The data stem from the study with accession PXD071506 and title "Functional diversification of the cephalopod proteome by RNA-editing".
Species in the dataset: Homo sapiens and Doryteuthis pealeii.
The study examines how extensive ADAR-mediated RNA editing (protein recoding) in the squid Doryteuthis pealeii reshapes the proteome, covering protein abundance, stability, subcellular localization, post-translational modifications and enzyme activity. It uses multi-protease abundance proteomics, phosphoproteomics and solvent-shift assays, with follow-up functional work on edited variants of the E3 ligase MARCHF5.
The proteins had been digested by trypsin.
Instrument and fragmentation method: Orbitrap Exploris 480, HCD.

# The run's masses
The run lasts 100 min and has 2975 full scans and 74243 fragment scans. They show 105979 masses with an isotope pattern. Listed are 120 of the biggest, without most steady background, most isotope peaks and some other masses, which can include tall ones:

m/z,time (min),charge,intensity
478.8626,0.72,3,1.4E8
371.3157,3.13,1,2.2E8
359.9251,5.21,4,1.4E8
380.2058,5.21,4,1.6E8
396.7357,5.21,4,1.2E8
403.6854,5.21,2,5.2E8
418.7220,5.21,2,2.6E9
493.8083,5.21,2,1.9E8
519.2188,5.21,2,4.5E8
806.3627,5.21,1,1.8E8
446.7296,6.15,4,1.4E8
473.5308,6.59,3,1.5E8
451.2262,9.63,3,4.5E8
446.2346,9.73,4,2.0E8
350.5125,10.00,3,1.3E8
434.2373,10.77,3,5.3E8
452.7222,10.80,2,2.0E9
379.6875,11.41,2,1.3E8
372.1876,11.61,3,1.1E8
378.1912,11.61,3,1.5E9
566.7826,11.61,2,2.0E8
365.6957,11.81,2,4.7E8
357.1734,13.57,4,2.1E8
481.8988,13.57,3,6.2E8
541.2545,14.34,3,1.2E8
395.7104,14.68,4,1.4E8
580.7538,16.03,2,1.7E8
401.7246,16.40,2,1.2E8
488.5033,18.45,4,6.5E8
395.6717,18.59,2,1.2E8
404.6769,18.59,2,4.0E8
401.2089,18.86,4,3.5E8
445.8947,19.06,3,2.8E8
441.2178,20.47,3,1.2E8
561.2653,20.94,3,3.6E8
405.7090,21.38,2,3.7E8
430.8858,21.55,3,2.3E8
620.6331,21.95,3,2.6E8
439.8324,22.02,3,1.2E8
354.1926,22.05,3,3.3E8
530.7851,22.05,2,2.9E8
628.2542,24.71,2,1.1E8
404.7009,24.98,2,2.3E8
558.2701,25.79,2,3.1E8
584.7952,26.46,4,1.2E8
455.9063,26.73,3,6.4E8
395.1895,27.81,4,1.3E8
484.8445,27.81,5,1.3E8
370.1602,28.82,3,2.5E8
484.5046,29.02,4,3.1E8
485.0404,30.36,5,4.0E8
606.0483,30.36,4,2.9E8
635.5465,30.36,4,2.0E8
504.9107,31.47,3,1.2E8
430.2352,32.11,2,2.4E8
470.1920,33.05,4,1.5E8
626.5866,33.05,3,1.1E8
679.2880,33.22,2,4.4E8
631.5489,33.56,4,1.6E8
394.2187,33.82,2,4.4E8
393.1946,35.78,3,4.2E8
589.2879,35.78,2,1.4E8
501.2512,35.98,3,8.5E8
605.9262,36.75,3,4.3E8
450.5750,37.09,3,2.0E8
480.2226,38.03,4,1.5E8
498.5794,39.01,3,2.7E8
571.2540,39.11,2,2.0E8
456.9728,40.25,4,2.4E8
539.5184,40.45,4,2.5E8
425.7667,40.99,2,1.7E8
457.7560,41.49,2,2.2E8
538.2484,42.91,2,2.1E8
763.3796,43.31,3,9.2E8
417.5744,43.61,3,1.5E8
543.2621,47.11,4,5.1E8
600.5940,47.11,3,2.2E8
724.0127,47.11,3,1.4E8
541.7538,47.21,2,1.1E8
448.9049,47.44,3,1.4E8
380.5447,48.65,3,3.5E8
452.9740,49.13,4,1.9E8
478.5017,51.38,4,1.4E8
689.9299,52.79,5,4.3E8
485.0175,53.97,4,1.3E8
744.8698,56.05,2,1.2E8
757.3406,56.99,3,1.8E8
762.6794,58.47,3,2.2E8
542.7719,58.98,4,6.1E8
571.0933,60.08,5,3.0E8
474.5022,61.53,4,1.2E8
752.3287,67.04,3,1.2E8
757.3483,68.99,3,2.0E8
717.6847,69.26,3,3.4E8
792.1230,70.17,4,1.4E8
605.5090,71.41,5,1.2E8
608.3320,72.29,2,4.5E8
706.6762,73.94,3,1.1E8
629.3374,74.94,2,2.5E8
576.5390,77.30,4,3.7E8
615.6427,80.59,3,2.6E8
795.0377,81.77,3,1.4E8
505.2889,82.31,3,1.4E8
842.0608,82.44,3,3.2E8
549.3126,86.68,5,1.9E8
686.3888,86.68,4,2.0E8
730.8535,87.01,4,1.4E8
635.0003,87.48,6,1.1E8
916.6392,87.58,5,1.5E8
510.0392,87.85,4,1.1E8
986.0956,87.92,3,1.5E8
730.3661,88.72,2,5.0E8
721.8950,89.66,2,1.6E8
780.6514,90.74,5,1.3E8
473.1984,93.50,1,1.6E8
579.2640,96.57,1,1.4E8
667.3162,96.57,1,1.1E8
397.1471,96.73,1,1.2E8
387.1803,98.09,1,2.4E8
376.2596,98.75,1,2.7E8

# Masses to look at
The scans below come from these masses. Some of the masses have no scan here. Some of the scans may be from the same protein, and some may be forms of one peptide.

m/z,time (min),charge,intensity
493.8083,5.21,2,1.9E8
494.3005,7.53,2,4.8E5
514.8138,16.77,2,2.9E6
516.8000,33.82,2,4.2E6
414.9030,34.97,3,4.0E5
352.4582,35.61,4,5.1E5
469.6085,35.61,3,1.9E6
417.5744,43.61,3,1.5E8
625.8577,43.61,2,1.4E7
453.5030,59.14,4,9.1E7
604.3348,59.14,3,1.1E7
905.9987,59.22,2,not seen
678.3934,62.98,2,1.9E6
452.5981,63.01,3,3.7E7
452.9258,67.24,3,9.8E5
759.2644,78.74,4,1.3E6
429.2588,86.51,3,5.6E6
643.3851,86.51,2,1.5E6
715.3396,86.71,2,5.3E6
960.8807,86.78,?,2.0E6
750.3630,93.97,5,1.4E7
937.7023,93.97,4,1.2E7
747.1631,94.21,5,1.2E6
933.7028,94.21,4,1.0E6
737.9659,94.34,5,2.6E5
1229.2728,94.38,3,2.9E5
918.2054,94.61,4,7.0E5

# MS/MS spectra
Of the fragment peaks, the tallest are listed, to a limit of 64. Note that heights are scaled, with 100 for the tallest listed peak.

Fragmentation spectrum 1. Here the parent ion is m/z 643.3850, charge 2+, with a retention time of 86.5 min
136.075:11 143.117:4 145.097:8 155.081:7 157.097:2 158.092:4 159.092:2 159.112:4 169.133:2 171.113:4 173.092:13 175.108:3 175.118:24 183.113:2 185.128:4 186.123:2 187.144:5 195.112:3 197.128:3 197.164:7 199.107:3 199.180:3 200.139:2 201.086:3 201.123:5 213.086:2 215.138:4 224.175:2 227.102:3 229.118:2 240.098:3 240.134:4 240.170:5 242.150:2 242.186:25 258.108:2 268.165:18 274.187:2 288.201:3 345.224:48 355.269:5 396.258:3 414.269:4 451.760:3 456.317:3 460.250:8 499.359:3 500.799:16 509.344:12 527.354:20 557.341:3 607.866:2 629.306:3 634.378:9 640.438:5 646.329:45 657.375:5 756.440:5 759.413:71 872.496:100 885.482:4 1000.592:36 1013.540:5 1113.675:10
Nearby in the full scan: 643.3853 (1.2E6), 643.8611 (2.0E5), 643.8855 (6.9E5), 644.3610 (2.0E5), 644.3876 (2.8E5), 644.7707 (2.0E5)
Proposed peptide: ATLKLIWDGLR
Est. probability: 99%
Labelled peaks: {"143.117": "int. GL-CO", "145.097": "a2", "155.081": "b2-H2O", "158.092": "y1-NH3", "159.092": "Imm-W", "171.113": "int. GL", "173.092": "b2", "175.118": "y1", "187.144": "int. TL-CO", "197.128": "int. TL-H2O", "215.138": "int. TL", "242.186": "int. LK", "268.165": "b3-H2O", "288.201": "y2", "345.224": "y3", "355.269": "int. LKL", "396.258": "b4-H2O", "414.269": "b4", "456.317": "int. TLKL", "460.250": "y4", "499.359": "a5", "500.799": "y8++", "509.344": "b5-H2O", "527.354": "b5", "557.341": "y9++", "607.866": "y10++", "629.306": "y5-NH3", "634.378": "precursor-H2O++", "640.438": "b6", "646.329": "y5", "759.413": "y6", "872.496": "y7", "1000.592": "y8", "1113.675": "y9"}

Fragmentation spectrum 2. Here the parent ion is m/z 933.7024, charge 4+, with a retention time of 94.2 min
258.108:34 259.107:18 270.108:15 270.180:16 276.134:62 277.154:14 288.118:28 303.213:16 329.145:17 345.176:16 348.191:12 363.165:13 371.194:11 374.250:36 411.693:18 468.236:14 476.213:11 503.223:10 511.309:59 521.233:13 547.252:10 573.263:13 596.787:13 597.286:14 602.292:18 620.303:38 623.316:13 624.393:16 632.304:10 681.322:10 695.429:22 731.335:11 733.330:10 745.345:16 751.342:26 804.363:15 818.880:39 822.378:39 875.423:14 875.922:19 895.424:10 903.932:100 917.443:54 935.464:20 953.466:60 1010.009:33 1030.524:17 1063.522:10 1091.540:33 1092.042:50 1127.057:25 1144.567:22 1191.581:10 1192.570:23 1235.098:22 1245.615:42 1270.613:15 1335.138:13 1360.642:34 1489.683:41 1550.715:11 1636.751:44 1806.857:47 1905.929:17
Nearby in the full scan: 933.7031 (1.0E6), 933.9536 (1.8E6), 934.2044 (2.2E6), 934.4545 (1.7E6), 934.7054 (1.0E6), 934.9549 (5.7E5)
Proposed peptide: FQSSAVMALQEASEAYLVGLFEDTNLC(cys)AIHAKR
Est. probability: 90%
Labelled peaks: {"258.108": "int. QE", "259.107": "b2-NH3", "270.108": "int. EAS-H2O", "270.180": "int. LVG", "276.134": "b2", "277.154": "int. YL", "288.118": "int. EAS", "303.213": "y2", "329.145": "int. QEA", "345.176": "int. SSAV", "348.191": "int. AYL", "363.165": "b3", "371.194": "int. LQE", "374.250": "y3", "503.223": "b5-H2O", "511.309": "y4", "521.233": "b5", "602.292": "b6-H2O", "620.303": "b6", "623.316": "y10++", "624.393": "y5", "695.429": "y6", "733.330": "b7-H2O", "745.345": "y12++", "751.342": "b7", "804.363": "b8-H2O", "818.880": "y13++", "822.378": "b8", "875.423": "y14++", "875.922": "y14++ isotope", "895.424": "y15-NH3++", "903.932": "y15++", "917.443": "y7", "935.464": "b9", "953.466": "y16++", "1010.009": "y17++", "1030.524": "y8", "1063.522": "b10", "1091.540": "y18++", "1092.042": "y18++ isotope", "1127.057": "y19++", "1144.567": "y9", "1191.581": "y20++", "1192.570": "b11", "1235.098": "y21++", "1245.615": "y10", "1270.613": "y22++", "1335.138": "y23++", "1360.642": "y11", "1489.683": "y12", "1550.715": "b15", "1636.751": "y13", "1806.857": "y15", "1905.929": "y16"}

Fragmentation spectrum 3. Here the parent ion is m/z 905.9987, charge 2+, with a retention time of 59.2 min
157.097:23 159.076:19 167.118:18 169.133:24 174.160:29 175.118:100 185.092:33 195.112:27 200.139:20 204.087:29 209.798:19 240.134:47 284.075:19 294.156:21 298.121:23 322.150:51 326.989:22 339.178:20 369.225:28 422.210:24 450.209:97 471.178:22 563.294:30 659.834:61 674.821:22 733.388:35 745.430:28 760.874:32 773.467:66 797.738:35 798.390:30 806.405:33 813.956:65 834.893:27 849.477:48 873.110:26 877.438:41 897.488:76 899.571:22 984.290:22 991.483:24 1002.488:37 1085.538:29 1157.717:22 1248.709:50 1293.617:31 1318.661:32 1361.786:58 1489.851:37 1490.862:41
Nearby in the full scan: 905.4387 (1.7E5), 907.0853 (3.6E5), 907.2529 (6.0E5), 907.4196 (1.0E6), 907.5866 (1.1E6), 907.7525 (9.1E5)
Proposed peptide: (ac)-AAHQLSDFQKNKILR
Est. probability: 99%
Labelled peaks: {"157.097": "a2", "175.118": "y1", "185.092": "b2", "294.156": "a3", "322.150": "b3", "450.209": "b4", "563.294": "b5", "745.430": "y12++", "813.956": "y13++", "849.477": "y14++", "897.488": "precursor-NH3++", "899.571": "y7", "1248.709": "y10", "1361.786": "y11", "1489.851": "y12", "1490.862": "y12 isotope"}

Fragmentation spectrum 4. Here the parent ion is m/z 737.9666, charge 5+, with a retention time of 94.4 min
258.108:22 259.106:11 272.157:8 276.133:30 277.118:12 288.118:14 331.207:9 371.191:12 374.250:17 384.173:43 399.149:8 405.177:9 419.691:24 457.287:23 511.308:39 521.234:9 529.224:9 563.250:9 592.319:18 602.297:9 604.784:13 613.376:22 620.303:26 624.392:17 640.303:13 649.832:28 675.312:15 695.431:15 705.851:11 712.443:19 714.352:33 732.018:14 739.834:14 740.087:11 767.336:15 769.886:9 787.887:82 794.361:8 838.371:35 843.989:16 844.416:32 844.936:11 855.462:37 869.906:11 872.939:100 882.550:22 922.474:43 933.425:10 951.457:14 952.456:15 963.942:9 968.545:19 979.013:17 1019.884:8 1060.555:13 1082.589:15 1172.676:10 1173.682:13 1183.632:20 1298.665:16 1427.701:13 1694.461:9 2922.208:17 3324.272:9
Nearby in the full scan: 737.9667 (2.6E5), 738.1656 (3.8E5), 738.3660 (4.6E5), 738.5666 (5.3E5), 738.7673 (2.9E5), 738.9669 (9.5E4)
Compared with scan 2, the neutral mass is about 45.98 Da lighter. Recurring here: scan 2's b2, b5, b6, y3, y4, y5 and y6.
Proposed peptide: FQSSAVM(ox)ALQEASEAYLVGLFEDTNLC(cam)AIHAKR
Est. probability: 99%
Labelled peaks: {"258.108": "int. QE", "259.106": "b2-NH3", "276.133": "b2", "277.118": "int. FE", "288.118": "int. EAS", "371.191": "int. LQE", "374.250": "y3", "405.177": "int. SAVM(ox)", "511.308": "y4", "521.234": "b5", "592.319": "y10++", "602.297": "b6-H2O", "620.303": "b6", "624.392": "y5", "649.832": "y11++", "695.431": "y6", "714.352": "y12++", "767.336": "b7", "787.887": "y13++", "838.371": "b8", "855.462": "y7", "872.939": "y15++", "922.474": "y16++", "951.457": "b9", "952.456": "b9 isotope", "968.545": "y8", "979.013": "y17++", "1060.555": "y18++", "1082.589": "y9", "1183.632": "y10", "1298.665": "y11", "1427.701": "y12"}

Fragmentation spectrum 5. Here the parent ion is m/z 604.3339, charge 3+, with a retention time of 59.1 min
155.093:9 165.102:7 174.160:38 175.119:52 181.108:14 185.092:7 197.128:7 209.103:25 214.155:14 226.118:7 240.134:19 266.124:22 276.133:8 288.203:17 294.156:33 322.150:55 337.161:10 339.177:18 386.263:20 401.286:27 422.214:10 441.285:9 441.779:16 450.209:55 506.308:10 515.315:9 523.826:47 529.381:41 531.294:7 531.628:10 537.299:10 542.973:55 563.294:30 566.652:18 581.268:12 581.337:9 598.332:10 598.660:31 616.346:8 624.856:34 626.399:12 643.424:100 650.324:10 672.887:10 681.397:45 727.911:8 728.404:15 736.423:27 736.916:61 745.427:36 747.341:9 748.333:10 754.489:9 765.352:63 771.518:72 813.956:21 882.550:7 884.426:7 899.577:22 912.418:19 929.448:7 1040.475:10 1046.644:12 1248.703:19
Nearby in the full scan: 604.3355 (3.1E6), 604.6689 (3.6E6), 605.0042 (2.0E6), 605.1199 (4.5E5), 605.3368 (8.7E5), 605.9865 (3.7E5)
The same neutral mass as scan 3, at another charge and at about the same time. The peaks in common include that scan's b3, b4, b5, y1, y7, y10, y12++ and y13++.
Proposed peptide: (ac)-AAHQLSDFQKNKILR
Est. probability: 99%
Labelled peaks: {"175.119": "y1", "181.108": "int. AH-CO", "185.092": "b2", "209.103": "int. AH", "266.124": "int. HQ", "276.133": "int. FQ", "288.203": "y2", "294.156": "a3", "322.150": "b3", "337.161": "int. AHQ", "386.263": "y6++", "401.286": "y3", "422.214": "a4", "441.779": "y7-NH3++", "450.209": "b4", "515.315": "y8-NH3++", "523.826": "y8++", "529.381": "y4", "542.973": "y13+++", "563.294": "b5", "566.652": "y14+++", "581.337": "y9++", "598.332": "precursor-H2O+++", "598.660": "precursor-NH3+++", "616.346": "y10-NH3++", "624.856": "y10++", "626.399": "y5-NH3", "643.424": "y5", "650.324": "b6", "672.887": "y11-NH3++", "681.397": "y11++", "736.423": "y12-H2O++", "736.916": "y12-NH3++", "745.427": "y12++", "747.341": "b7-H2O", "754.489": "y6-NH3", "765.352": "b7", "771.518": "y6", "813.956": "y13++", "882.550": "y7-NH3", "884.426": "a8", "899.577": "y7", "912.418": "b8", "1040.475": "b9", "1046.644": "y8", "1248.703": "y10"}

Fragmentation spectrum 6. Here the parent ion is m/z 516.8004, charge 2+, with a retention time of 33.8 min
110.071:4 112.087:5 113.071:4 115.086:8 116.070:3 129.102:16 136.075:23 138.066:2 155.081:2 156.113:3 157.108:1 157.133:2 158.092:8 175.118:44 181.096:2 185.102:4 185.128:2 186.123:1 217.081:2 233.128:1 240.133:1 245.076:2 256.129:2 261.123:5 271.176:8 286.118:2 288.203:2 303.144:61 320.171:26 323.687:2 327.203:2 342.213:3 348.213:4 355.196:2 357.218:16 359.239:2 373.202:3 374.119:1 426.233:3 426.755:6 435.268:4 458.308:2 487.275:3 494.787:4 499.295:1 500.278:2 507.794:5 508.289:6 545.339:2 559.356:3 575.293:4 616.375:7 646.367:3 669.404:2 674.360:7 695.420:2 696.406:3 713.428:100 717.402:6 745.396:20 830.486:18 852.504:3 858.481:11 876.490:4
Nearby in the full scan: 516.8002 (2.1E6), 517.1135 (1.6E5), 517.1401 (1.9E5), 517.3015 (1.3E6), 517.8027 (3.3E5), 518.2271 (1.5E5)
Proposed peptide: YRPGTVALR
Est. probability: 99%
Labelled peaks: {"112.087": "Imm-R-NH3", "136.075": "Imm-Y", "155.081": "int. PG", "157.108": "y1-H2O", "157.133": "int. AL-CO", "158.092": "y1-NH3", "175.118": "y1", "185.128": "int. AL", "256.129": "int. PGT", "271.176": "y2-NH3", "288.203": "y2", "303.144": "b2-NH3", "320.171": "b2", "342.213": "y3-NH3", "348.213": "y7-H2O++", "355.196": "int. PGTV", "357.218": "y7++", "359.239": "y3", "373.202": "b7++", "426.233": "int. PGTVA", "426.755": "y8-NH3++", "435.268": "y8++", "458.308": "y4", "507.794": "precursor-H2O++", "508.289": "precursor-NH3++", "559.356": "y5", "575.293": "b5", "616.375": "y6", "646.367": "a6", "674.360": "b6", "695.420": "y7-H2O", "696.406": "y7-NH3", "713.428": "y7", "717.402": "a7", "745.396": "b7", "830.486": "a8", "852.504": "y8-NH3", "858.481": "b8"}

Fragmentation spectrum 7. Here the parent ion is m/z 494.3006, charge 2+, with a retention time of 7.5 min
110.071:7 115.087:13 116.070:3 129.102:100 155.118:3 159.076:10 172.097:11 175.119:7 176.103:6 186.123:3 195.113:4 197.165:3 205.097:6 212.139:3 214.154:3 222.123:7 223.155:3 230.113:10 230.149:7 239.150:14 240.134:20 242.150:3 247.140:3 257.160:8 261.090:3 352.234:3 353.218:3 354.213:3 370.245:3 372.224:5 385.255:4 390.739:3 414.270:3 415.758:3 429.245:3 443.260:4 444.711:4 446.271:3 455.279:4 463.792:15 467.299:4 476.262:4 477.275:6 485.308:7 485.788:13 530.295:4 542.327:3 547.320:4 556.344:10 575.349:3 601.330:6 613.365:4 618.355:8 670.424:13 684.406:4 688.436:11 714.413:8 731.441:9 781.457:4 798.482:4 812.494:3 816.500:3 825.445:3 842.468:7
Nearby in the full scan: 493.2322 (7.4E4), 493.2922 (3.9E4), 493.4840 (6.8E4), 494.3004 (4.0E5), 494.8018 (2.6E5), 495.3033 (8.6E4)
Proposed peptide: KQLATKAAR(cit)
Est. probability: 90%
Labelled peaks: {"159.076": "y1-NH3", "176.103": "y1", "212.139": "b4-H2O++", "230.113": "y2-NH3", "239.150": "b2-H2O", "240.134": "b2-NH3", "247.140": "y2", "257.160": "b2", "352.234": "b3-H2O", "353.218": "b3-NH3", "370.245": "b3", "372.224": "int. ATKA", "414.270": "int. LATK", "429.245": "y4-NH3", "446.271": "y4", "485.788": "precursor-NH3++", "530.295": "y5-NH3", "542.327": "b5", "547.320": "y5", "601.330": "y6-NH3", "618.355": "y6", "670.424": "b6", "714.413": "y7-NH3", "731.441": "y7", "812.494": "b8", "842.468": "y8-NH3"}

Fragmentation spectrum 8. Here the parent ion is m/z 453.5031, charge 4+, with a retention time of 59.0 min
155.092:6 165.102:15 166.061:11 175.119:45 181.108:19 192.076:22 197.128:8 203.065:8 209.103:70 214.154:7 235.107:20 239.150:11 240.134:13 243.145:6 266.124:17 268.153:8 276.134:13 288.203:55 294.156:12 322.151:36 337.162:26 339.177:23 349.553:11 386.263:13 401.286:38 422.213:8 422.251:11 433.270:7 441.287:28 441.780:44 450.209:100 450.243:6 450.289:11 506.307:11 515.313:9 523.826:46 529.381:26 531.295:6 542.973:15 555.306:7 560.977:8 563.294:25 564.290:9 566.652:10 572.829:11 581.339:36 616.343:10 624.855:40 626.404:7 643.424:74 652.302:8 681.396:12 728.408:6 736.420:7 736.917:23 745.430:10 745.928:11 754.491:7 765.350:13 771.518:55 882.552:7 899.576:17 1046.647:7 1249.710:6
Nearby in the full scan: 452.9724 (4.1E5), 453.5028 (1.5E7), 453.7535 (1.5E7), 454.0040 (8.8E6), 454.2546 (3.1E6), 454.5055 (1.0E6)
Same neutral mass as scan 3, at another charge and at about the same time. Recurring here: that scan's b3, b4, b5, y1, y7 and y12++.
Proposed peptide: (ac)-AAHQLSDFQKNKILR
Est. probability: 99%
Labelled peaks: {"175.119": "y1", "181.108": "int. AH-CO", "203.065": "int. SD", "209.103": "int. AH", "243.145": "int. KN", "266.124": "int. HQ", "276.134": "int. FQ", "288.203": "y2", "294.156": "a3", "322.151": "b3", "337.162": "int. AHQ", "349.553": "y8+++", "386.263": "y6++", "401.286": "y3", "422.213": "a4", "441.780": "y7-NH3++", "450.209": "b4", "450.243": "int. AHQL", "450.289": "y7++", "515.313": "y8-NH3++", "523.826": "y8++", "529.381": "y4", "542.973": "y13+++", "563.294": "b5", "566.652": "y14+++", "572.829": "y9-NH3++", "581.339": "y9++", "616.343": "y10-NH3++", "624.855": "y10++", "643.424": "y5", "681.396": "y11++", "736.420": "y12-H2O++", "736.917": "y12-NH3++", "745.430": "y12++", "745.928": "y12++ isotope", "754.491": "y6-NH3", "765.350": "b7", "771.518": "y6", "882.552": "y7-NH3", "899.576": "y7", "1046.647": "y8"}

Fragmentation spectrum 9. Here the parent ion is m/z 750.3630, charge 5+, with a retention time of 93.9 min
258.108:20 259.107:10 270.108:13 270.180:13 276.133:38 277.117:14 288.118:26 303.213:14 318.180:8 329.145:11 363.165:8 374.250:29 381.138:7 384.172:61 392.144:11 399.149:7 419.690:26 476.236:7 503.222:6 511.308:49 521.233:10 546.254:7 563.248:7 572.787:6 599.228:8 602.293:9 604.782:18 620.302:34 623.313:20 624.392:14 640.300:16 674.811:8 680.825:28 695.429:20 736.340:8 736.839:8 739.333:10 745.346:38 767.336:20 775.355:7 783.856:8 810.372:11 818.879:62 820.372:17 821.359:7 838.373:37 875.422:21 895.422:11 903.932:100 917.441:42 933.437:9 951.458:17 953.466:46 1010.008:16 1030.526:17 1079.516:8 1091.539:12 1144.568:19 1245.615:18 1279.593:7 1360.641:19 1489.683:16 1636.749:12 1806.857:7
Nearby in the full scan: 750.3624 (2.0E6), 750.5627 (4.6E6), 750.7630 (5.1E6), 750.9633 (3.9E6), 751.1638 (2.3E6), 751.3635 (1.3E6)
Compared with scan 2, this peptide measures about 16.00 Da heavier. Recurring here: scan 2's y13, y13++, y14++, y15, y15++, y16++, y17++ and y18++. Moved by the same mass: that scan's b7 to 767.336, b8 to 838.373, b9 to 951.458, b10 to 1079.516.
Proposed peptide: FQSSAVM(ox)ALQEASEAYLVGLFEDTNLC(cys)AIHAKR
Est. probability: 90%
Labelled peaks: {"258.108": "int. QE", "259.107": "b2-NH3", "270.108": "int. EAS-H2O", "270.180": "int. LVG", "276.133": "b2", "277.117": "int. FE", "288.118": "int. EAS", "303.213": "y2", "318.180": "int. GLF", "329.145": "int. QEA", "363.165": "b3", "374.250": "y3", "392.144": "int. FED", "503.222": "b5-H2O", "511.308": "y4", "521.233": "b5", "546.254": "y13+++", "572.787": "y9++", "602.293": "b6-H2O", "620.302": "b6", "623.313": "y10++", "624.392": "y5", "680.825": "y11++", "695.429": "y6", "736.340": "y12-H2O++", "736.839": "y12-NH3++", "745.346": "y12++", "767.336": "b7", "810.372": "y13-NH3++", "818.879": "y13++", "838.373": "b8", "875.422": "y14++", "895.422": "y15-NH3++", "903.932": "y15++", "917.441": "y7", "951.458": "b9", "953.466": "y16++", "1010.008": "y17++", "1030.526": "y8", "1079.516": "b10", "1091.539": "y18++", "1144.568": "y9", "1245.615": "y10", "1279.593": "b12", "1360.641": "y11", "1489.683": "y12", "1636.749": "y13", "1806.857": "y15"}

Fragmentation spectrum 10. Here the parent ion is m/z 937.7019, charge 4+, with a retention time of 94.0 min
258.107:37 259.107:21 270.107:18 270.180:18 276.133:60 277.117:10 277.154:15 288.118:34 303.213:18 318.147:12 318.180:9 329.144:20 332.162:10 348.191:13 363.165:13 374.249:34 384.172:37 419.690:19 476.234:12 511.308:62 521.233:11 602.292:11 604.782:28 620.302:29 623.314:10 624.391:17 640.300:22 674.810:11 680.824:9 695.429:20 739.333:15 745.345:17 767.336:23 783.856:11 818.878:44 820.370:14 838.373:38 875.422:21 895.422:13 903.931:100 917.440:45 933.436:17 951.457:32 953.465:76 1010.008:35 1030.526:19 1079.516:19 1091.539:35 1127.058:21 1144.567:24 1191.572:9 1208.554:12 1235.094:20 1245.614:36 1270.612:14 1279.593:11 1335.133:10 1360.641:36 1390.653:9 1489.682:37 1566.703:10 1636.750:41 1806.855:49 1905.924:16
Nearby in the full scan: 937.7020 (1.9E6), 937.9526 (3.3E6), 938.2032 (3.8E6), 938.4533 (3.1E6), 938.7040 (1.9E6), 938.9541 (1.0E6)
Same neutral mass as scan 9, at another charge and at about the same time. Recurring here: that scan's y13, y13++, y14++, y15, y15++, y16++, y17++ and y18++.
Proposed peptide: FQSSAVM(ox)ALQEASEAYLVGLFEDTNLC(cys)AIHAKR
Est. probability: 90%
Labelled peaks: {"258.107": "int. QE", "259.107": "b2-NH3", "270.107": "int. EAS-H2O", "270.180": "int. LVG", "276.133": "b2", "277.117": "int. FE", "277.154": "int. YL", "288.118": "int. EAS", "303.213": "y2", "318.147": "int. AVM(ox)", "318.180": "int. GLF", "329.144": "int. QEA", "332.162": "int. M(ox)AL", "348.191": "int. AYL", "363.165": "b3", "374.249": "y3", "511.308": "y4", "521.233": "b5", "602.292": "b6-H2O", "620.302": "b6", "623.314": "y10++", "624.391": "y5", "680.824": "y11++", "695.429": "y6", "745.345": "y12++", "767.336": "b7", "818.878": "y13++", "820.370": "b8-H2O", "838.373": "b8", "875.422": "y14++", "895.422": "y15-NH3++", "903.931": "y15++", "917.440": "y7", "933.436": "precursor-NH3++++", "951.457": "b9", "953.465": "y16++", "1010.008": "y17++", "1030.526": "y8", "1079.516": "b10", "1091.539": "y18++", "1127.058": "y19++", "1144.567": "y9", "1191.572": "y20++", "1208.554": "b11", "1235.094": "y21++", "1245.614": "y10", "1270.612": "y22++", "1279.593": "b12", "1335.133": "y23++", "1360.641": "y11", "1390.653": "y24-NH3++", "1489.682": "y12", "1566.703": "b15", "1636.750": "y13", "1806.855": "y15", "1905.924": "y16"}

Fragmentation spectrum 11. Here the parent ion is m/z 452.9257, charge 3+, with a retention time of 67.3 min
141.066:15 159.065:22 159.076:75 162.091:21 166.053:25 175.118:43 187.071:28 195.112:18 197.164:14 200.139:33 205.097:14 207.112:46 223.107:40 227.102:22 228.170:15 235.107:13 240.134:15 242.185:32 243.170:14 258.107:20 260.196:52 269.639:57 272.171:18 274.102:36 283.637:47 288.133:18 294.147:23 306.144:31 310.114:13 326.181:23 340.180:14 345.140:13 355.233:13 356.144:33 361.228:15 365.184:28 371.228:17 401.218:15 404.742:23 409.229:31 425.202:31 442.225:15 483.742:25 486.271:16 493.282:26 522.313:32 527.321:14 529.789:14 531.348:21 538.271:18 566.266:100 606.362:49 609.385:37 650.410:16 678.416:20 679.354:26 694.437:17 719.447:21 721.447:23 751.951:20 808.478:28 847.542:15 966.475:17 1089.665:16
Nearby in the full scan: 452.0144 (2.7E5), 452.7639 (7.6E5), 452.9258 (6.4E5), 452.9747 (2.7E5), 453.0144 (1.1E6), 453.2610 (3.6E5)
Proposed peptide: GAKGN(deam)HLFGTLKL
Est. probability: 70%
Not ruled out: other (confidence 30%)
Labelled peaks: {"240.134": "b3-NH3", "242.185": "y2-H2O", "243.170": "y2-NH3", "260.196": "y2", "283.637": "b6++", "288.133": "int. FGT-H2O", "306.144": "int. FGT", "310.114": "int. GN(deam)H", "340.180": "b7++", "442.225": "b9++", "483.742": "b10-H2O++", "531.348": "y5", "538.271": "a6", "566.266": "b6", "678.416": "y6", "679.354": "b7", "966.475": "b10-H2O"}

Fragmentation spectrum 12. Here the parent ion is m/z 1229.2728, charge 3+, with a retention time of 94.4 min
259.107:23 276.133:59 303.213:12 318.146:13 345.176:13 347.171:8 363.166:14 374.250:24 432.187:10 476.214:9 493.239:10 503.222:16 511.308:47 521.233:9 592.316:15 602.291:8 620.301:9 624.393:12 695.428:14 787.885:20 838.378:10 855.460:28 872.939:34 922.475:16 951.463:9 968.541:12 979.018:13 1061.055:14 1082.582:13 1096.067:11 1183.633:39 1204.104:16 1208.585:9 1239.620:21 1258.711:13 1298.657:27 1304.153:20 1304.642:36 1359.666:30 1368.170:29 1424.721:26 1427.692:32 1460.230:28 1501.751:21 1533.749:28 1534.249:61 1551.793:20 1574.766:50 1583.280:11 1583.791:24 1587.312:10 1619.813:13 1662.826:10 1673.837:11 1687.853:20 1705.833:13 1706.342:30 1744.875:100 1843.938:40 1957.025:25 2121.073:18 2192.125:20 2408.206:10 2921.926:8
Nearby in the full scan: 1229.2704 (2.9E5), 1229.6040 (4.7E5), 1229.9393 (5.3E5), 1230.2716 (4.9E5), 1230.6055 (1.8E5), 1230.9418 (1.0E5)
The same neutral mass as scan 4, at another charge and at about the same time. Shared peaks include that scan's y10, y10++, y11, y12, y13++, y15++, y16++ and y17++.
Proposed peptide: FQSSAVM(ox)ALQEASEAYLVGLFEDTNLC(cam)AIHAKR
Est. probability: 99%
Labelled peaks: {"259.107": "b2-NH3", "276.133": "b2", "303.213": "y2", "318.146": "int. AVM(ox)", "345.176": "int. SSAV", "363.166": "b3", "374.250": "y3", "432.187": "b4-H2O", "493.239": "a5", "503.222": "b5-H2O", "511.308": "y4", "521.233": "b5", "592.316": "y10++", "602.291": "b6-H2O", "620.301": "b6", "624.393": "y5", "695.428": "y6", "787.885": "y13++", "838.378": "b8", "855.460": "y7", "872.939": "y15++", "922.475": "y16++", "951.463": "b9", "968.541": "y8", "979.018": "y17++", "1082.582": "y9", "1096.067": "y19++", "1183.633": "y10", "1204.104": "y21++", "1239.620": "y22++", "1298.657": "y11", "1304.153": "y23++", "1359.666": "y24-NH3++", "1368.170": "y24++", "1424.721": "y25++", "1427.692": "y12", "1460.230": "y26++", "1501.751": "y27-CH4SO++", "1533.749": "y27++", "1534.249": "y27++ isotope", "1574.766": "y13", "1583.280": "y28++", "1583.791": "y28++ isotope", "1673.837": "y31-CH4SO++", "1687.853": "y14", "1705.833": "y31++", "1706.342": "y31++ isotope", "1744.875": "y15", "1843.938": "y16", "1957.025": "y17"}

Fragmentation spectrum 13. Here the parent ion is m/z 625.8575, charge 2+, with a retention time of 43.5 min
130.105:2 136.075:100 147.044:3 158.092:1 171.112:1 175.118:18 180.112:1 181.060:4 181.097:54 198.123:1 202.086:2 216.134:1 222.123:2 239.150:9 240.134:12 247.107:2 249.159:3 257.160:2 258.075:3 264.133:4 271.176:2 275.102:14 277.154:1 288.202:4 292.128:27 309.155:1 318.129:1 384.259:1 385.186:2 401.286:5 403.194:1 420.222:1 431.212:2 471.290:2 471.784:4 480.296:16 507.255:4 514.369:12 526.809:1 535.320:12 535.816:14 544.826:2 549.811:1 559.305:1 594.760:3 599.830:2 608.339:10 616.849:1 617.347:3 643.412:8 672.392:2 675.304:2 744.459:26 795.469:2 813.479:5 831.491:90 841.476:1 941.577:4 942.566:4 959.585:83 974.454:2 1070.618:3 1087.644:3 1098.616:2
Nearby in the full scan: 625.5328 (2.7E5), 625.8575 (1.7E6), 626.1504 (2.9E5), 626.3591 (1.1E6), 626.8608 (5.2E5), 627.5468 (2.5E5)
Proposed peptide: YQKSTELLIR
Est. probability: 99%
Labelled peaks: {"136.075": "Imm-Y", "158.092": "y1-NH3", "175.118": "y1", "198.123": "int. KS-H2O", "216.134": "int. KS", "257.160": "int. QK", "264.133": "a2", "271.176": "y2-NH3", "275.102": "b2-NH3", "288.202": "y2", "292.128": "b2", "318.129": "int. STE", "384.259": "y3-NH3", "401.286": "y3", "403.194": "b3-NH3", "420.222": "b3", "431.212": "int. STEL", "471.290": "y8-H2O++", "471.784": "y8-NH3++", "480.296": "y8++", "507.255": "b4", "514.369": "y4", "535.320": "y9-H2O++", "535.816": "y9-NH3++", "616.849": "precursor-H2O++", "617.347": "precursor-NH3++", "643.412": "y5", "744.459": "y6", "813.479": "y7-H2O", "831.491": "y7", "941.577": "y8-H2O", "942.566": "y8-NH3", "959.585": "y8", "1070.618": "y9-NH3", "1087.644": "y9"}

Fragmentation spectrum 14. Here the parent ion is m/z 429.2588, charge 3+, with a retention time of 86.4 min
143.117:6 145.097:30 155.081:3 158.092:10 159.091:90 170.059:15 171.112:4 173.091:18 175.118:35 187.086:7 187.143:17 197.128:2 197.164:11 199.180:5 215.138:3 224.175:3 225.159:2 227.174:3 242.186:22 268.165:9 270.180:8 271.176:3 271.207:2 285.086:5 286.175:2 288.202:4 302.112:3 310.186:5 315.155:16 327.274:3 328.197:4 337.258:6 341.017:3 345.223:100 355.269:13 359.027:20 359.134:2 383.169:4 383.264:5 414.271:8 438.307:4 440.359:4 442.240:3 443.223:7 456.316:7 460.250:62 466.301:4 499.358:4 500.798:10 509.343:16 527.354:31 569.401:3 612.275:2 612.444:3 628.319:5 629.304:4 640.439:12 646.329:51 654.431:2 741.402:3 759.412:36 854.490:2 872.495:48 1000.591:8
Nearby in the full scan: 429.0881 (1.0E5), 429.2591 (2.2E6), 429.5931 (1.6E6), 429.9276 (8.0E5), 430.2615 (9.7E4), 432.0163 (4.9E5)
Same neutral mass as scan 1, at another charge and at about the same time. The peaks in common include that scan's y2, y3, y4, y5, y6, y7, y8 and y8++.
Proposed peptide: ATLKLIWDGLR
Est. probability: 99%
Labelled peaks: {"143.117": "int. GL-CO", "145.097": "a2", "155.081": "b2-H2O", "158.092": "y1-NH3", "159.091": "Imm-W", "171.112": "int. GL", "173.091": "b2", "175.118": "y1", "187.143": "int. TL-CO", "197.128": "int. TL-H2O", "199.180": "int. LI-CO", "215.138": "int. TL", "227.174": "int. LI", "242.186": "int. LK", "268.165": "b3-H2O", "271.176": "y2-NH3", "286.175": "b3", "288.202": "y2", "302.112": "int. WD", "315.155": "y5-NH3++", "328.197": "y3-NH3", "345.223": "y3", "355.269": "int. LKL", "359.134": "int. WDG", "414.271": "b4", "442.240": "y4-H2O", "443.223": "y4-NH3", "456.316": "int. TLKL", "460.250": "y4", "499.358": "a5", "500.798": "y8++", "509.343": "b5-H2O", "527.354": "b5", "612.444": "a6", "628.319": "y5-H2O", "629.304": "y5-NH3", "640.439": "b6", "646.329": "y5", "741.402": "y6-H2O", "759.412": "y6", "854.490": "y7-H2O", "872.495": "y7", "1000.591": "y8"}

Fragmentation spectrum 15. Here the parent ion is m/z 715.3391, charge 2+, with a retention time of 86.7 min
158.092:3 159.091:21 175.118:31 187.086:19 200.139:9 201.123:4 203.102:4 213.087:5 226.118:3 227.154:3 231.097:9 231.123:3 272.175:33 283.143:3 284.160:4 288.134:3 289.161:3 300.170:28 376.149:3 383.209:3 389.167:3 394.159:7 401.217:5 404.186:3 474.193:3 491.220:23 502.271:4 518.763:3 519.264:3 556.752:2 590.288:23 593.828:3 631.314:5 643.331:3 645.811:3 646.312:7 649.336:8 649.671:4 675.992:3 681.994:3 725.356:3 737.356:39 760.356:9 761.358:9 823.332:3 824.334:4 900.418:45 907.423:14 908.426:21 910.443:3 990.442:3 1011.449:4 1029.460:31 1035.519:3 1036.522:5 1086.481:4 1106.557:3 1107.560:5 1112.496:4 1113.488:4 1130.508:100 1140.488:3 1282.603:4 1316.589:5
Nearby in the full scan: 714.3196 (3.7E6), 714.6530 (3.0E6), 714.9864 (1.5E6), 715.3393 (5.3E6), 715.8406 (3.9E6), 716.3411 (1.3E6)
Proposed peptide: LWTEYFVSNDR
Est. probability: 99%
Labelled peaks: {"158.092": "y1-NH3", "159.091": "Imm-W", "175.118": "y1", "203.102": "int. TE-CO", "213.087": "int. TE-H2O", "231.097": "int. TE", "272.175": "a2", "288.134": "int. WT", "300.170": "b2", "376.149": "int. TEY-H2O", "383.209": "b3-H2O", "394.159": "int. TEY", "401.217": "b3", "404.186": "y3", "474.193": "y4-NH3", "491.220": "y4", "556.752": "y9-H2O++", "590.288": "y5", "737.356": "y6", "900.418": "y7", "1011.449": "y8-H2O", "1029.460": "y8", "1112.496": "y9-H2O", "1113.488": "y9-NH3", "1130.508": "y9", "1316.589": "y10"}

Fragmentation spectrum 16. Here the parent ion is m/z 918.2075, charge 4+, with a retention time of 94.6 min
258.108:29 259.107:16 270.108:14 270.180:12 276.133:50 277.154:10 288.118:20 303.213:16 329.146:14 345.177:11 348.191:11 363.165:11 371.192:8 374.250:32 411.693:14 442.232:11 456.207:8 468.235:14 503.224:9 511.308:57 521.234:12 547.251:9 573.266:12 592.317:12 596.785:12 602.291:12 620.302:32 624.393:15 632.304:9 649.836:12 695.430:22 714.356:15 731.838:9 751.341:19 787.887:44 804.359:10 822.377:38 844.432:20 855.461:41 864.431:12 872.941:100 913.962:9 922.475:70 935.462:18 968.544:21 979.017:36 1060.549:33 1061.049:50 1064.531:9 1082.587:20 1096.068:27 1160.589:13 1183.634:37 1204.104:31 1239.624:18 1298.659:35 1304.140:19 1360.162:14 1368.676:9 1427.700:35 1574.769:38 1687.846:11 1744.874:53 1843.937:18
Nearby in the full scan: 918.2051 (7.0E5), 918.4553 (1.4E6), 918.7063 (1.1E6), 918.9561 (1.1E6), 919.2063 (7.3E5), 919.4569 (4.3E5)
Against scan 12, the neutral mass is about 16.00 Da lighter. Shared peaks include that scan's y15++, y16, y16++, y17++, y19++, y21++, y22++ and y23++. Moved by the same mass: that scan's b8 to 822.377, b9 to 935.462.
Proposed peptide: FQSSAVMALQEASEAYLVGLFEDTNLC(cam)AIHAKR
Est. probability: 99%
Labelled peaks: {"258.108": "int. QE", "259.107": "b2-NH3", "270.108": "int. EAS-H2O", "270.180": "int. LVG", "276.133": "b2", "277.154": "int. YL", "288.118": "int. EAS", "303.213": "y2", "329.146": "int. QEA", "345.177": "int. SSAV", "348.191": "int. AYL", "363.165": "b3", "371.192": "int. LQE", "374.250": "y3", "442.232": "int. ALQE", "503.224": "b5-H2O", "511.308": "y4", "521.234": "b5", "592.317": "y10++", "602.291": "b6-H2O", "620.302": "b6", "624.393": "y5", "649.836": "y11++", "695.430": "y6", "714.356": "y12++", "751.341": "b7", "787.887": "y13++", "822.377": "b8", "844.432": "y14++", "855.461": "y7", "864.431": "y15-NH3++", "872.941": "y15++", "922.475": "y16++", "935.462": "b9", "968.544": "y8", "979.017": "y17++", "1060.549": "y18++", "1061.049": "y18++ isotope", "1082.587": "y9", "1096.068": "y19++", "1160.589": "y20++", "1183.634": "y10", "1204.104": "y21++", "1239.624": "y22++", "1298.659": "y11", "1304.140": "y23++", "1427.700": "y12", "1574.769": "y13", "1687.846": "y14", "1744.874": "y15", "1843.937": "y16"}

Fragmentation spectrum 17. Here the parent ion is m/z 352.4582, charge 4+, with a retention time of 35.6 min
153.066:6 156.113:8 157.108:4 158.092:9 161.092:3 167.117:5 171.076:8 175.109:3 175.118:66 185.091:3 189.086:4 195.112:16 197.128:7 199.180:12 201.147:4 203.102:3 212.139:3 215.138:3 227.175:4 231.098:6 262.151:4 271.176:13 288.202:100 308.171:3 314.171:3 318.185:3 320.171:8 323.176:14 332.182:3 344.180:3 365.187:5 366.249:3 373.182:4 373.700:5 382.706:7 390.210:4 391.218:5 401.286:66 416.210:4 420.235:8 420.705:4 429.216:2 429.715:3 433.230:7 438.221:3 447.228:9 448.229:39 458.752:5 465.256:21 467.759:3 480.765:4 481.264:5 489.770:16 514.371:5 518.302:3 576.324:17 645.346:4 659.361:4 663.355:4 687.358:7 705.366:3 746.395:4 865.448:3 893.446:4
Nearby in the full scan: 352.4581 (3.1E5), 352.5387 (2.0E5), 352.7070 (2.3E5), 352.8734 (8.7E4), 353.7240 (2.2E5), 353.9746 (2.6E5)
Against scan 13, this peptide measures about 156.10 Da heavier. The peaks in common include scan 13's y1, y2, y3 and y4. Moved by the same mass: scan 13's b2 to 448.229 (b3 here), b3 to 576.324 (b4 here), b4 to 663.355 (b5 here).
Proposed peptide: RYQKSTELLIR
Est. probability: 99%
Labelled peaks: {"157.108": "y1-H2O", "158.092": "y1-NH3", "161.092": "int. ST-CO", "171.076": "int. ST-H2O", "175.118": "y1", "189.086": "int. ST", "199.180": "int. LL-CO", "201.147": "y3++", "203.102": "int. TE-CO", "227.175": "int. LL", "231.098": "int. TE", "271.176": "y2-NH3", "288.202": "y2", "320.171": "b2", "323.176": "b5-H2O++", "332.182": "b5++", "344.180": "int. TEL", "373.700": "b6-H2O++", "382.706": "b6++", "401.286": "y3", "420.235": "a3", "438.221": "b7-H2O++", "447.228": "b7++", "448.229": "b3", "514.371": "y4", "576.324": "b4", "645.346": "b5-H2O", "663.355": "b5", "746.395": "b6-H2O", "865.448": "a7", "893.446": "b7"}

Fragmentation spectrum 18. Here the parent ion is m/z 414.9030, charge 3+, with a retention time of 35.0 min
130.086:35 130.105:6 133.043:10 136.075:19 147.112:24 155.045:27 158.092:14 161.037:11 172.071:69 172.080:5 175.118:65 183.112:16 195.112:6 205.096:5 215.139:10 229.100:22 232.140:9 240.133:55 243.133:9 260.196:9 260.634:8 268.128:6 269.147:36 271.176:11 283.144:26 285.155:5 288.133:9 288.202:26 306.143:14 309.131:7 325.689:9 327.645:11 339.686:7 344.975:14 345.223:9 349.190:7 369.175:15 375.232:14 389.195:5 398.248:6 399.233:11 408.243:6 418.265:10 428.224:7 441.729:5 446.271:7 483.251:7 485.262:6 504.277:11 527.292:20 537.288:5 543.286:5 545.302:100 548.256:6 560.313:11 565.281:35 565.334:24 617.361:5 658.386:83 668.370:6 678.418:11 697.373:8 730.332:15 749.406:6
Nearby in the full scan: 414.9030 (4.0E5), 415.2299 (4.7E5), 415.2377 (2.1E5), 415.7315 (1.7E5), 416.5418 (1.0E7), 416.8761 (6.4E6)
Proposed peptide: GAKGNHLFGTLK
Est. probability: 99%
Labelled peaks: {"130.086": "y1-NH3", "147.112": "y1", "240.133": "b3-NH3", "260.196": "y2", "283.144": "b6++", "288.133": "int. FGT-H2O", "306.143": "int. FGT", "309.131": "int. GNH", "339.686": "b7++", "399.233": "y7-H2O++", "408.243": "y7++", "418.265": "y4", "428.224": "b5", "441.729": "b9++", "483.251": "b10-H2O++", "485.262": "y9-NH3++", "537.288": "a6", "548.256": "b6-NH3", "565.281": "b6", "565.334": "y5", "678.418": "y6"}

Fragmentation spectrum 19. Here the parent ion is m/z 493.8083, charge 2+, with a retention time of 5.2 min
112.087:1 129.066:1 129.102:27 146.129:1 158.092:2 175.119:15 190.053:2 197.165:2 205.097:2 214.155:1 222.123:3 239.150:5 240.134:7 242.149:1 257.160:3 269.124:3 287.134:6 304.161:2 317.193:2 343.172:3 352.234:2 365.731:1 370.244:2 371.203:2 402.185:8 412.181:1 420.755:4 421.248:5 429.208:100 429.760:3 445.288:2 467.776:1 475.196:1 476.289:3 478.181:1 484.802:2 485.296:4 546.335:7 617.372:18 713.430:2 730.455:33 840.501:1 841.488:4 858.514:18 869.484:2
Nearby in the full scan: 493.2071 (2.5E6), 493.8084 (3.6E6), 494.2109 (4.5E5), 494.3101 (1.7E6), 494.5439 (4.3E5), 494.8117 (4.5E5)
Compared with scan 7, this peptide measures about 0.98 Da lighter. The peaks in common include that scan's b2 and b3. Moved by the same mass: that scan's y1 to 175.119, y4 to 445.288, y5 to 546.335, y6 to 617.372, y7 to 730.455.
Proposed peptide: KQLATKAAR
Est. probability: 99%
Labelled peaks: {"112.087": "Imm-R-NH3", "158.092": "y1-NH3", "175.119": "y1", "214.155": "int. QL-CO", "239.150": "b2-H2O", "240.134": "b2-NH3", "242.149": "int. QL", "257.160": "b2", "317.193": "y3", "352.234": "b3-H2O", "365.731": "y7++", "370.244": "b3", "420.755": "y8-H2O++", "421.248": "y8-NH3++", "429.760": "y8++", "445.288": "y4", "484.802": "precursor-H2O++", "485.296": "precursor-NH3++", "546.335": "y5", "617.372": "y6", "713.430": "y7-NH3", "730.455": "y7", "840.501": "y8-H2O", "841.488": "y8-NH3", "858.514": "y8"}

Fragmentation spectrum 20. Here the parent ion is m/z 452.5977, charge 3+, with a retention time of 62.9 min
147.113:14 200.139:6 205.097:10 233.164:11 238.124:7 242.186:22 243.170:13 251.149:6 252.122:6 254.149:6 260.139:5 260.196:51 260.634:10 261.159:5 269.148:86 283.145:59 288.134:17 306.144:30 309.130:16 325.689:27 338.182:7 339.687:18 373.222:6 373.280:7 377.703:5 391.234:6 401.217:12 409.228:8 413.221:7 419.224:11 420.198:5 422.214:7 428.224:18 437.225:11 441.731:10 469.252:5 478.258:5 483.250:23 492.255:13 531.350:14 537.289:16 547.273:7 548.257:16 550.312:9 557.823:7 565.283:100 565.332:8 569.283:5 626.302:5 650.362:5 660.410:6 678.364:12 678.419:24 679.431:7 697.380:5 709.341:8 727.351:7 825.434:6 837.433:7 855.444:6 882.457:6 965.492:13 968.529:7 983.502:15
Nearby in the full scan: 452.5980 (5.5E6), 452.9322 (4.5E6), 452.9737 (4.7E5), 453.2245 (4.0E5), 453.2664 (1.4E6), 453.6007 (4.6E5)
Relative to scan 18, this peptide measures about 113.08 Da heavier. The peaks in common include scan 18's b5, b6, b6++, b7++ and b9++. Moved by the same mass: that scan's y1 to 260.196 (y2 here), y2 to 373.280 (y3 here), y4 to 531.350 (y5 here), y5 to 678.419 (y6 here).
Proposed peptide: GAKGNHLFGTLKL
Est. probability: 99%
Labelled peaks: {"200.139": "int. AK", "205.097": "int. FG", "233.164": "int. LF-CO", "242.186": "y2-H2O", "243.170": "y2-NH3", "251.149": "int. HL", "260.196": "y2", "261.159": "int. LF", "283.145": "b6++", "288.134": "int. FGT-H2O", "306.144": "int. FGT", "309.130": "int. GNH", "339.687": "b7++", "373.280": "y3", "413.221": "b8++", "422.214": "int. GNHL", "428.224": "b5", "437.225": "int. KGNH", "441.731": "b9++", "483.250": "b10-H2O++", "492.255": "b10++", "531.350": "y5", "537.289": "a6", "547.273": "b6-H2O", "548.257": "b6-NH3", "550.312": "y10++", "565.283": "b6", "660.410": "y6-H2O", "678.364": "b7", "678.419": "y6", "825.434": "b8", "882.457": "b9", "965.492": "b10-H2O", "983.502": "b10"}

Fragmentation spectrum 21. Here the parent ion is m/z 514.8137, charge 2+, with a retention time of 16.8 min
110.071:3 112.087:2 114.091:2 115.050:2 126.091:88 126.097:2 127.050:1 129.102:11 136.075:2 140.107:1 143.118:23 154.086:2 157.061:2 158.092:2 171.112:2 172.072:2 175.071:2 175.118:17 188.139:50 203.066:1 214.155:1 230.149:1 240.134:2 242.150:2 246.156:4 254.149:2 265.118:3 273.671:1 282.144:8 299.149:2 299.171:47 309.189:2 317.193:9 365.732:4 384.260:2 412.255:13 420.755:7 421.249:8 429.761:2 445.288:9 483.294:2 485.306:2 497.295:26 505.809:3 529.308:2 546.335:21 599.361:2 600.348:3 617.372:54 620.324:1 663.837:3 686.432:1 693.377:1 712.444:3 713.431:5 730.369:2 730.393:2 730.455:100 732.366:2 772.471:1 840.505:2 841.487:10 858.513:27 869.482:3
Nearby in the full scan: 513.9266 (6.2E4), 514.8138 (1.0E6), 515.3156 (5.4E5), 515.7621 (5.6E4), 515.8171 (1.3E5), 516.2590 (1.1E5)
Compared with scan 19, the neutral mass is about 42.01 Da heavier. Recurring here: that scan's y3, y4, y5, y6, y7, y7++, y8 and y8++. Moved by the same mass: that scan's b2 to 299.171, b3 to 412.255.
Proposed peptide: K(ac)QLATKAAR
Est. probability: 70%
Not ruled out: (ac)-KQLATKAAR (confidence 20%)
Labelled peaks, assuming the first: {"112.087": "Imm-R-NH3", "126.091": "Imm-K(ac)-NH3", "143.118": "a1", "158.092": "y1-NH3", "175.118": "y1", "230.149": "int. TK", "242.150": "b4++", "246.156": "y2", "273.671": "y5++", "282.144": "b2-NH3", "299.171": "b2", "309.189": "y6++", "317.193": "y3", "365.732": "y7++", "384.260": "a3", "412.255": "b3", "420.755": "y8-H2O++", "421.249": "y8-NH3++", "429.761": "y8++", "445.288": "y4", "483.294": "b4", "505.809": "precursor-H2O++", "529.308": "y5-NH3", "546.335": "y5", "599.361": "y6-H2O", "600.348": "y6-NH3", "617.372": "y6", "713.431": "y7-NH3", "730.455": "y7", "840.505": "y8-H2O", "841.487": "y8-NH3", "858.513": "y8"}

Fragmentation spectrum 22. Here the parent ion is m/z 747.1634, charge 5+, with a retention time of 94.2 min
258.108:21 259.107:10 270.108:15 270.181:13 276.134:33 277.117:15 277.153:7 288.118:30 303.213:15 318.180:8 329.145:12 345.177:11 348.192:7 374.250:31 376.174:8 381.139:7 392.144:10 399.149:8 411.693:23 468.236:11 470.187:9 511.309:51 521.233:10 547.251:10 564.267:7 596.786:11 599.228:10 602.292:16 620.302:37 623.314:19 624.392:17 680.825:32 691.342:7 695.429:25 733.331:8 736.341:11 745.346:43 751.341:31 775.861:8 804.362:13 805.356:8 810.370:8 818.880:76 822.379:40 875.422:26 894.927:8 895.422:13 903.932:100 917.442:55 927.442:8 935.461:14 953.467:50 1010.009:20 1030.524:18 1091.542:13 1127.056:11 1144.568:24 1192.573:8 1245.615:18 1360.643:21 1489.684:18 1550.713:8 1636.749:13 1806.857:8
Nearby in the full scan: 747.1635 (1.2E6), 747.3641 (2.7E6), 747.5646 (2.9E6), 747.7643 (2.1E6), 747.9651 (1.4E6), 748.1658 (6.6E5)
Same neutral mass as scan 2, in a different charge state and at about the same time. The peaks in common include that scan's y13++, y14++, y15, y15++, y16++, y17++, y18++ and y19++.
Proposed peptide: FQSSAVMALQEASEAYLVGLFEDTNLC(cys)AIHAKR
Est. probability: 90%
Labelled peaks: {"258.108": "int. QE", "259.107": "b2-NH3", "270.108": "int. EAS-H2O", "270.181": "int. LVG", "276.134": "b2", "277.117": "int. FE", "277.153": "int. YL", "288.118": "int. EAS", "303.213": "y2", "318.180": "int. GLF", "329.145": "int. QEA", "345.177": "int. SSAV", "348.192": "int. AYL", "374.250": "y3", "392.144": "int. FED", "511.309": "y4", "521.233": "b5", "602.292": "b6-H2O", "620.302": "b6", "623.314": "y10++", "624.392": "y5", "680.825": "y11++", "695.429": "y6", "733.331": "b7-H2O", "736.341": "y12-H2O++", "745.346": "y12++", "751.341": "b7", "804.362": "b8-H2O", "805.356": "b8-NH3", "810.370": "y13-NH3++", "818.880": "y13++", "822.379": "b8", "875.422": "y14++", "894.927": "y15-H2O++", "895.422": "y15-NH3++", "903.932": "y15++", "917.442": "y7", "935.461": "b9", "953.467": "y16++", "1010.009": "y17++", "1030.524": "y8", "1091.542": "y18++", "1127.056": "y19++", "1144.568": "y9", "1192.573": "b11", "1245.615": "y10", "1360.643": "y11", "1489.684": "y12", "1550.713": "b15", "1636.749": "y13", "1806.857": "y15"}

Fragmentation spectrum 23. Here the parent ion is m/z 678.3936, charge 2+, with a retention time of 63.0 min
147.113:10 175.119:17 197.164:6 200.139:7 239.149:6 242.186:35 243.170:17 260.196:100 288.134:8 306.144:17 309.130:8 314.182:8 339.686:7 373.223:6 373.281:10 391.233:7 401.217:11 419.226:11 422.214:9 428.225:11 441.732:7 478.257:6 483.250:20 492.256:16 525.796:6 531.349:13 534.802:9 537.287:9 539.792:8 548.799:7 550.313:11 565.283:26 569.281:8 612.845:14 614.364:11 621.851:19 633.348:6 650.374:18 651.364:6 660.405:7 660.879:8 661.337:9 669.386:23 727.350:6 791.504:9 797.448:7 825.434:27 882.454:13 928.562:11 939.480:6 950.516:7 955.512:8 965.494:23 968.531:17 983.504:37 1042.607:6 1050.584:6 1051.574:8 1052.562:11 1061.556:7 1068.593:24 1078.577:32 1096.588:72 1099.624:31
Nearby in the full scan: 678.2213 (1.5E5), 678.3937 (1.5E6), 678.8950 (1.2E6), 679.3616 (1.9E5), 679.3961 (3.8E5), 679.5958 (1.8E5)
Same neutral mass as scan 20, in a different charge state and at about the same time. Recurring here: scan 20's b9, b9++, b10, b10++, y2, y3, y5 and y10++.
Proposed peptide: GAKGNHLFGTLKL
Est. probability: 99%
Labelled peaks: {"200.139": "int. AK", "239.149": "b3-H2O", "242.186": "y2-H2O", "243.170": "y2-NH3", "260.196": "y2", "288.134": "int. FGT-H2O", "306.144": "int. FGT", "309.130": "int. GNH", "314.182": "b4", "339.686": "b7++", "373.281": "y3", "419.226": "int. LFGT", "422.214": "int. GNHL", "428.225": "b5", "441.732": "b9++", "483.250": "b10-H2O++", "492.256": "b10++", "531.349": "y5", "537.287": "a6", "539.792": "b11-H2O++", "548.799": "b11++", "550.313": "y10++", "565.283": "b6", "612.845": "b12++", "614.364": "y11++", "660.405": "y6-H2O", "661.337": "b7-NH3", "669.386": "precursor-H2O++", "791.504": "y7", "825.434": "b8", "882.454": "b9", "928.562": "y8", "955.512": "a10", "965.494": "b10-H2O", "983.504": "b10", "1042.607": "y9", "1068.593": "a11", "1078.577": "b11-H2O", "1096.588": "b11", "1099.624": "y10"}

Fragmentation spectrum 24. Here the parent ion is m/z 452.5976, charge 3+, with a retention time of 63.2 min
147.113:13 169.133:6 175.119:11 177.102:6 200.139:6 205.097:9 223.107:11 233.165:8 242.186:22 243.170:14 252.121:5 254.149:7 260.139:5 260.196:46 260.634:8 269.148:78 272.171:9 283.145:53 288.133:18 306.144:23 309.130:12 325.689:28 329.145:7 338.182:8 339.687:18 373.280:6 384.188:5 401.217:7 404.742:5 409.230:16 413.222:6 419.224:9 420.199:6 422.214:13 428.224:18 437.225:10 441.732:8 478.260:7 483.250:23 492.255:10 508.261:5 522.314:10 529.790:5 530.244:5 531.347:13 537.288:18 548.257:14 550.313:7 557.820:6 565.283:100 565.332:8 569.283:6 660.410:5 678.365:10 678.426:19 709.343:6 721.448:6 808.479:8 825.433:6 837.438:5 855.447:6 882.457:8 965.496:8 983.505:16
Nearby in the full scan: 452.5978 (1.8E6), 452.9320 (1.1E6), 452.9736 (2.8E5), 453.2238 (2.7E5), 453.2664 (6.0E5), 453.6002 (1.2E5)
Same precursor as scan 20 and at about the same time. The peaks in common include scan 20's b9, b9++, b10, b10++, y2, y3, y5 and y10++.
Proposed peptide: GAKGNHLFGTLKL
Est. probability: 99%
Labelled peaks: {"177.102": "int. FG-CO", "200.139": "int. AK", "205.097": "int. FG", "242.186": "y2-H2O", "243.170": "y2-NH3", "260.196": "y2", "283.145": "b6++", "288.133": "int. FGT-H2O", "306.144": "int. FGT", "309.130": "int. GNH", "339.687": "b7++", "373.280": "y3", "413.222": "b8++", "422.214": "int. GNHL", "428.224": "b5", "437.225": "int. KGNH", "441.732": "b9++", "483.250": "b10-H2O++", "492.255": "b10++", "531.347": "y5", "537.288": "a6", "548.257": "b6-NH3", "550.313": "y10++", "565.283": "b6", "660.410": "y6-H2O", "678.365": "b7", "825.433": "b8", "882.457": "b9", "965.496": "b10-H2O", "983.505": "b10"}

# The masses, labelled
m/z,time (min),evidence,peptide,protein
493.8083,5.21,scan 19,KQLATKAAR,H3C15 (or a close relative)
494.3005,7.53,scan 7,KQLATKAAR(cit),H3C15 (or a close relative)
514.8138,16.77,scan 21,K(ac)QLATKAAR (site uncertain),H3C15 (or a close relative)
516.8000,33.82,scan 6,YRPGTVALR,H3C15 (or a close relative)
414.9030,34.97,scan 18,GAKGNHLFGTLK,Calexcitin B (Q95P71)
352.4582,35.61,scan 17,RYQKSTELLIR,H3C15 (or a close relative)
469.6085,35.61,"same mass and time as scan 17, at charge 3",RYQKSTELLIR,H3C15 (or a close relative)
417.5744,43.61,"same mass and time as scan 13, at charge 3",YQKSTELLIR,H3C15 (or a close relative)
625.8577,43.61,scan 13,YQKSTELLIR,H3C15 (or a close relative)
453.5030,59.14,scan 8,(ac)-AAHQLSDFQKNKILR,Calexcitin B (Q95P71)
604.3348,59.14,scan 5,(ac)-AAHQLSDFQKNKILR,Calexcitin B (Q95P71)
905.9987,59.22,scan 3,(ac)-AAHQLSDFQKNKILR,Calexcitin B (Q95P71)
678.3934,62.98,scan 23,GAKGNHLFGTLKL,Calexcitin B (Q95P71)
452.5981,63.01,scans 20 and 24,GAKGNHLFGTLKL,Calexcitin B (Q95P71)
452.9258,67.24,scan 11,GAKGN(deam)HLFGTLKL (uncertain),"Calexcitin B (Q95P71), if the peptide is right"
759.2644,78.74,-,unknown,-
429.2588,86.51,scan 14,ATLKLIWDGLR,Calexcitin B (Q95P71)
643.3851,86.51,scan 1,ATLKLIWDGLR,Calexcitin B (Q95P71)
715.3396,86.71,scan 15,LWTEYFVSNDR,Calexcitin B (Q95P71)
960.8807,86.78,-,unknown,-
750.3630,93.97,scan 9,FQSSAVM(ox)ALQEASEAYLVGLFEDTNLC(cys)AIHAKR,H3C15
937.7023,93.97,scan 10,FQSSAVM(ox)ALQEASEAYLVGLFEDTNLC(cys)AIHAKR,H3C15
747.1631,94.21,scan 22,FQSSAVMALQEASEAYLVGLFEDTNLC(cys)AIHAKR,H3C15
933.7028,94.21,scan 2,FQSSAVMALQEASEAYLVGLFEDTNLC(cys)AIHAKR,H3C15
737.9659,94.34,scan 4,FQSSAVM(ox)ALQEASEAYLVGLFEDTNLC(cam)AIHAKR,H3C15
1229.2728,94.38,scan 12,FQSSAVM(ox)ALQEASEAYLVGLFEDTNLC(cam)AIHAKR,H3C15
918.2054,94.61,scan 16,FQSSAVMALQEASEAYLVGLFEDTNLC(cam)AIHAKR,H3C15

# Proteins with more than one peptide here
- Scans 1, 3, 5, 8, 14, 15, 18, 20, 23 and 24: 5 peptides of Calexcitin B (Q95P71, Doryteuthis pealeii). These scans cover residues 2-16, 60-70 and 168-191 of its 191 residues. Scan 11 may belong here too.
- Scans 2, 4, 6, 7, 9, 10, 12, 13, 16, 17, 19, 21 and 22: 5 peptides of Histone H3.2 (H3C15, Q71DI3, Homo sapiens). These scans cover residues 19-27, 42-50, 54-64 and 85-117 of its 136 residues. 4 of the peptides could also come from a close relative.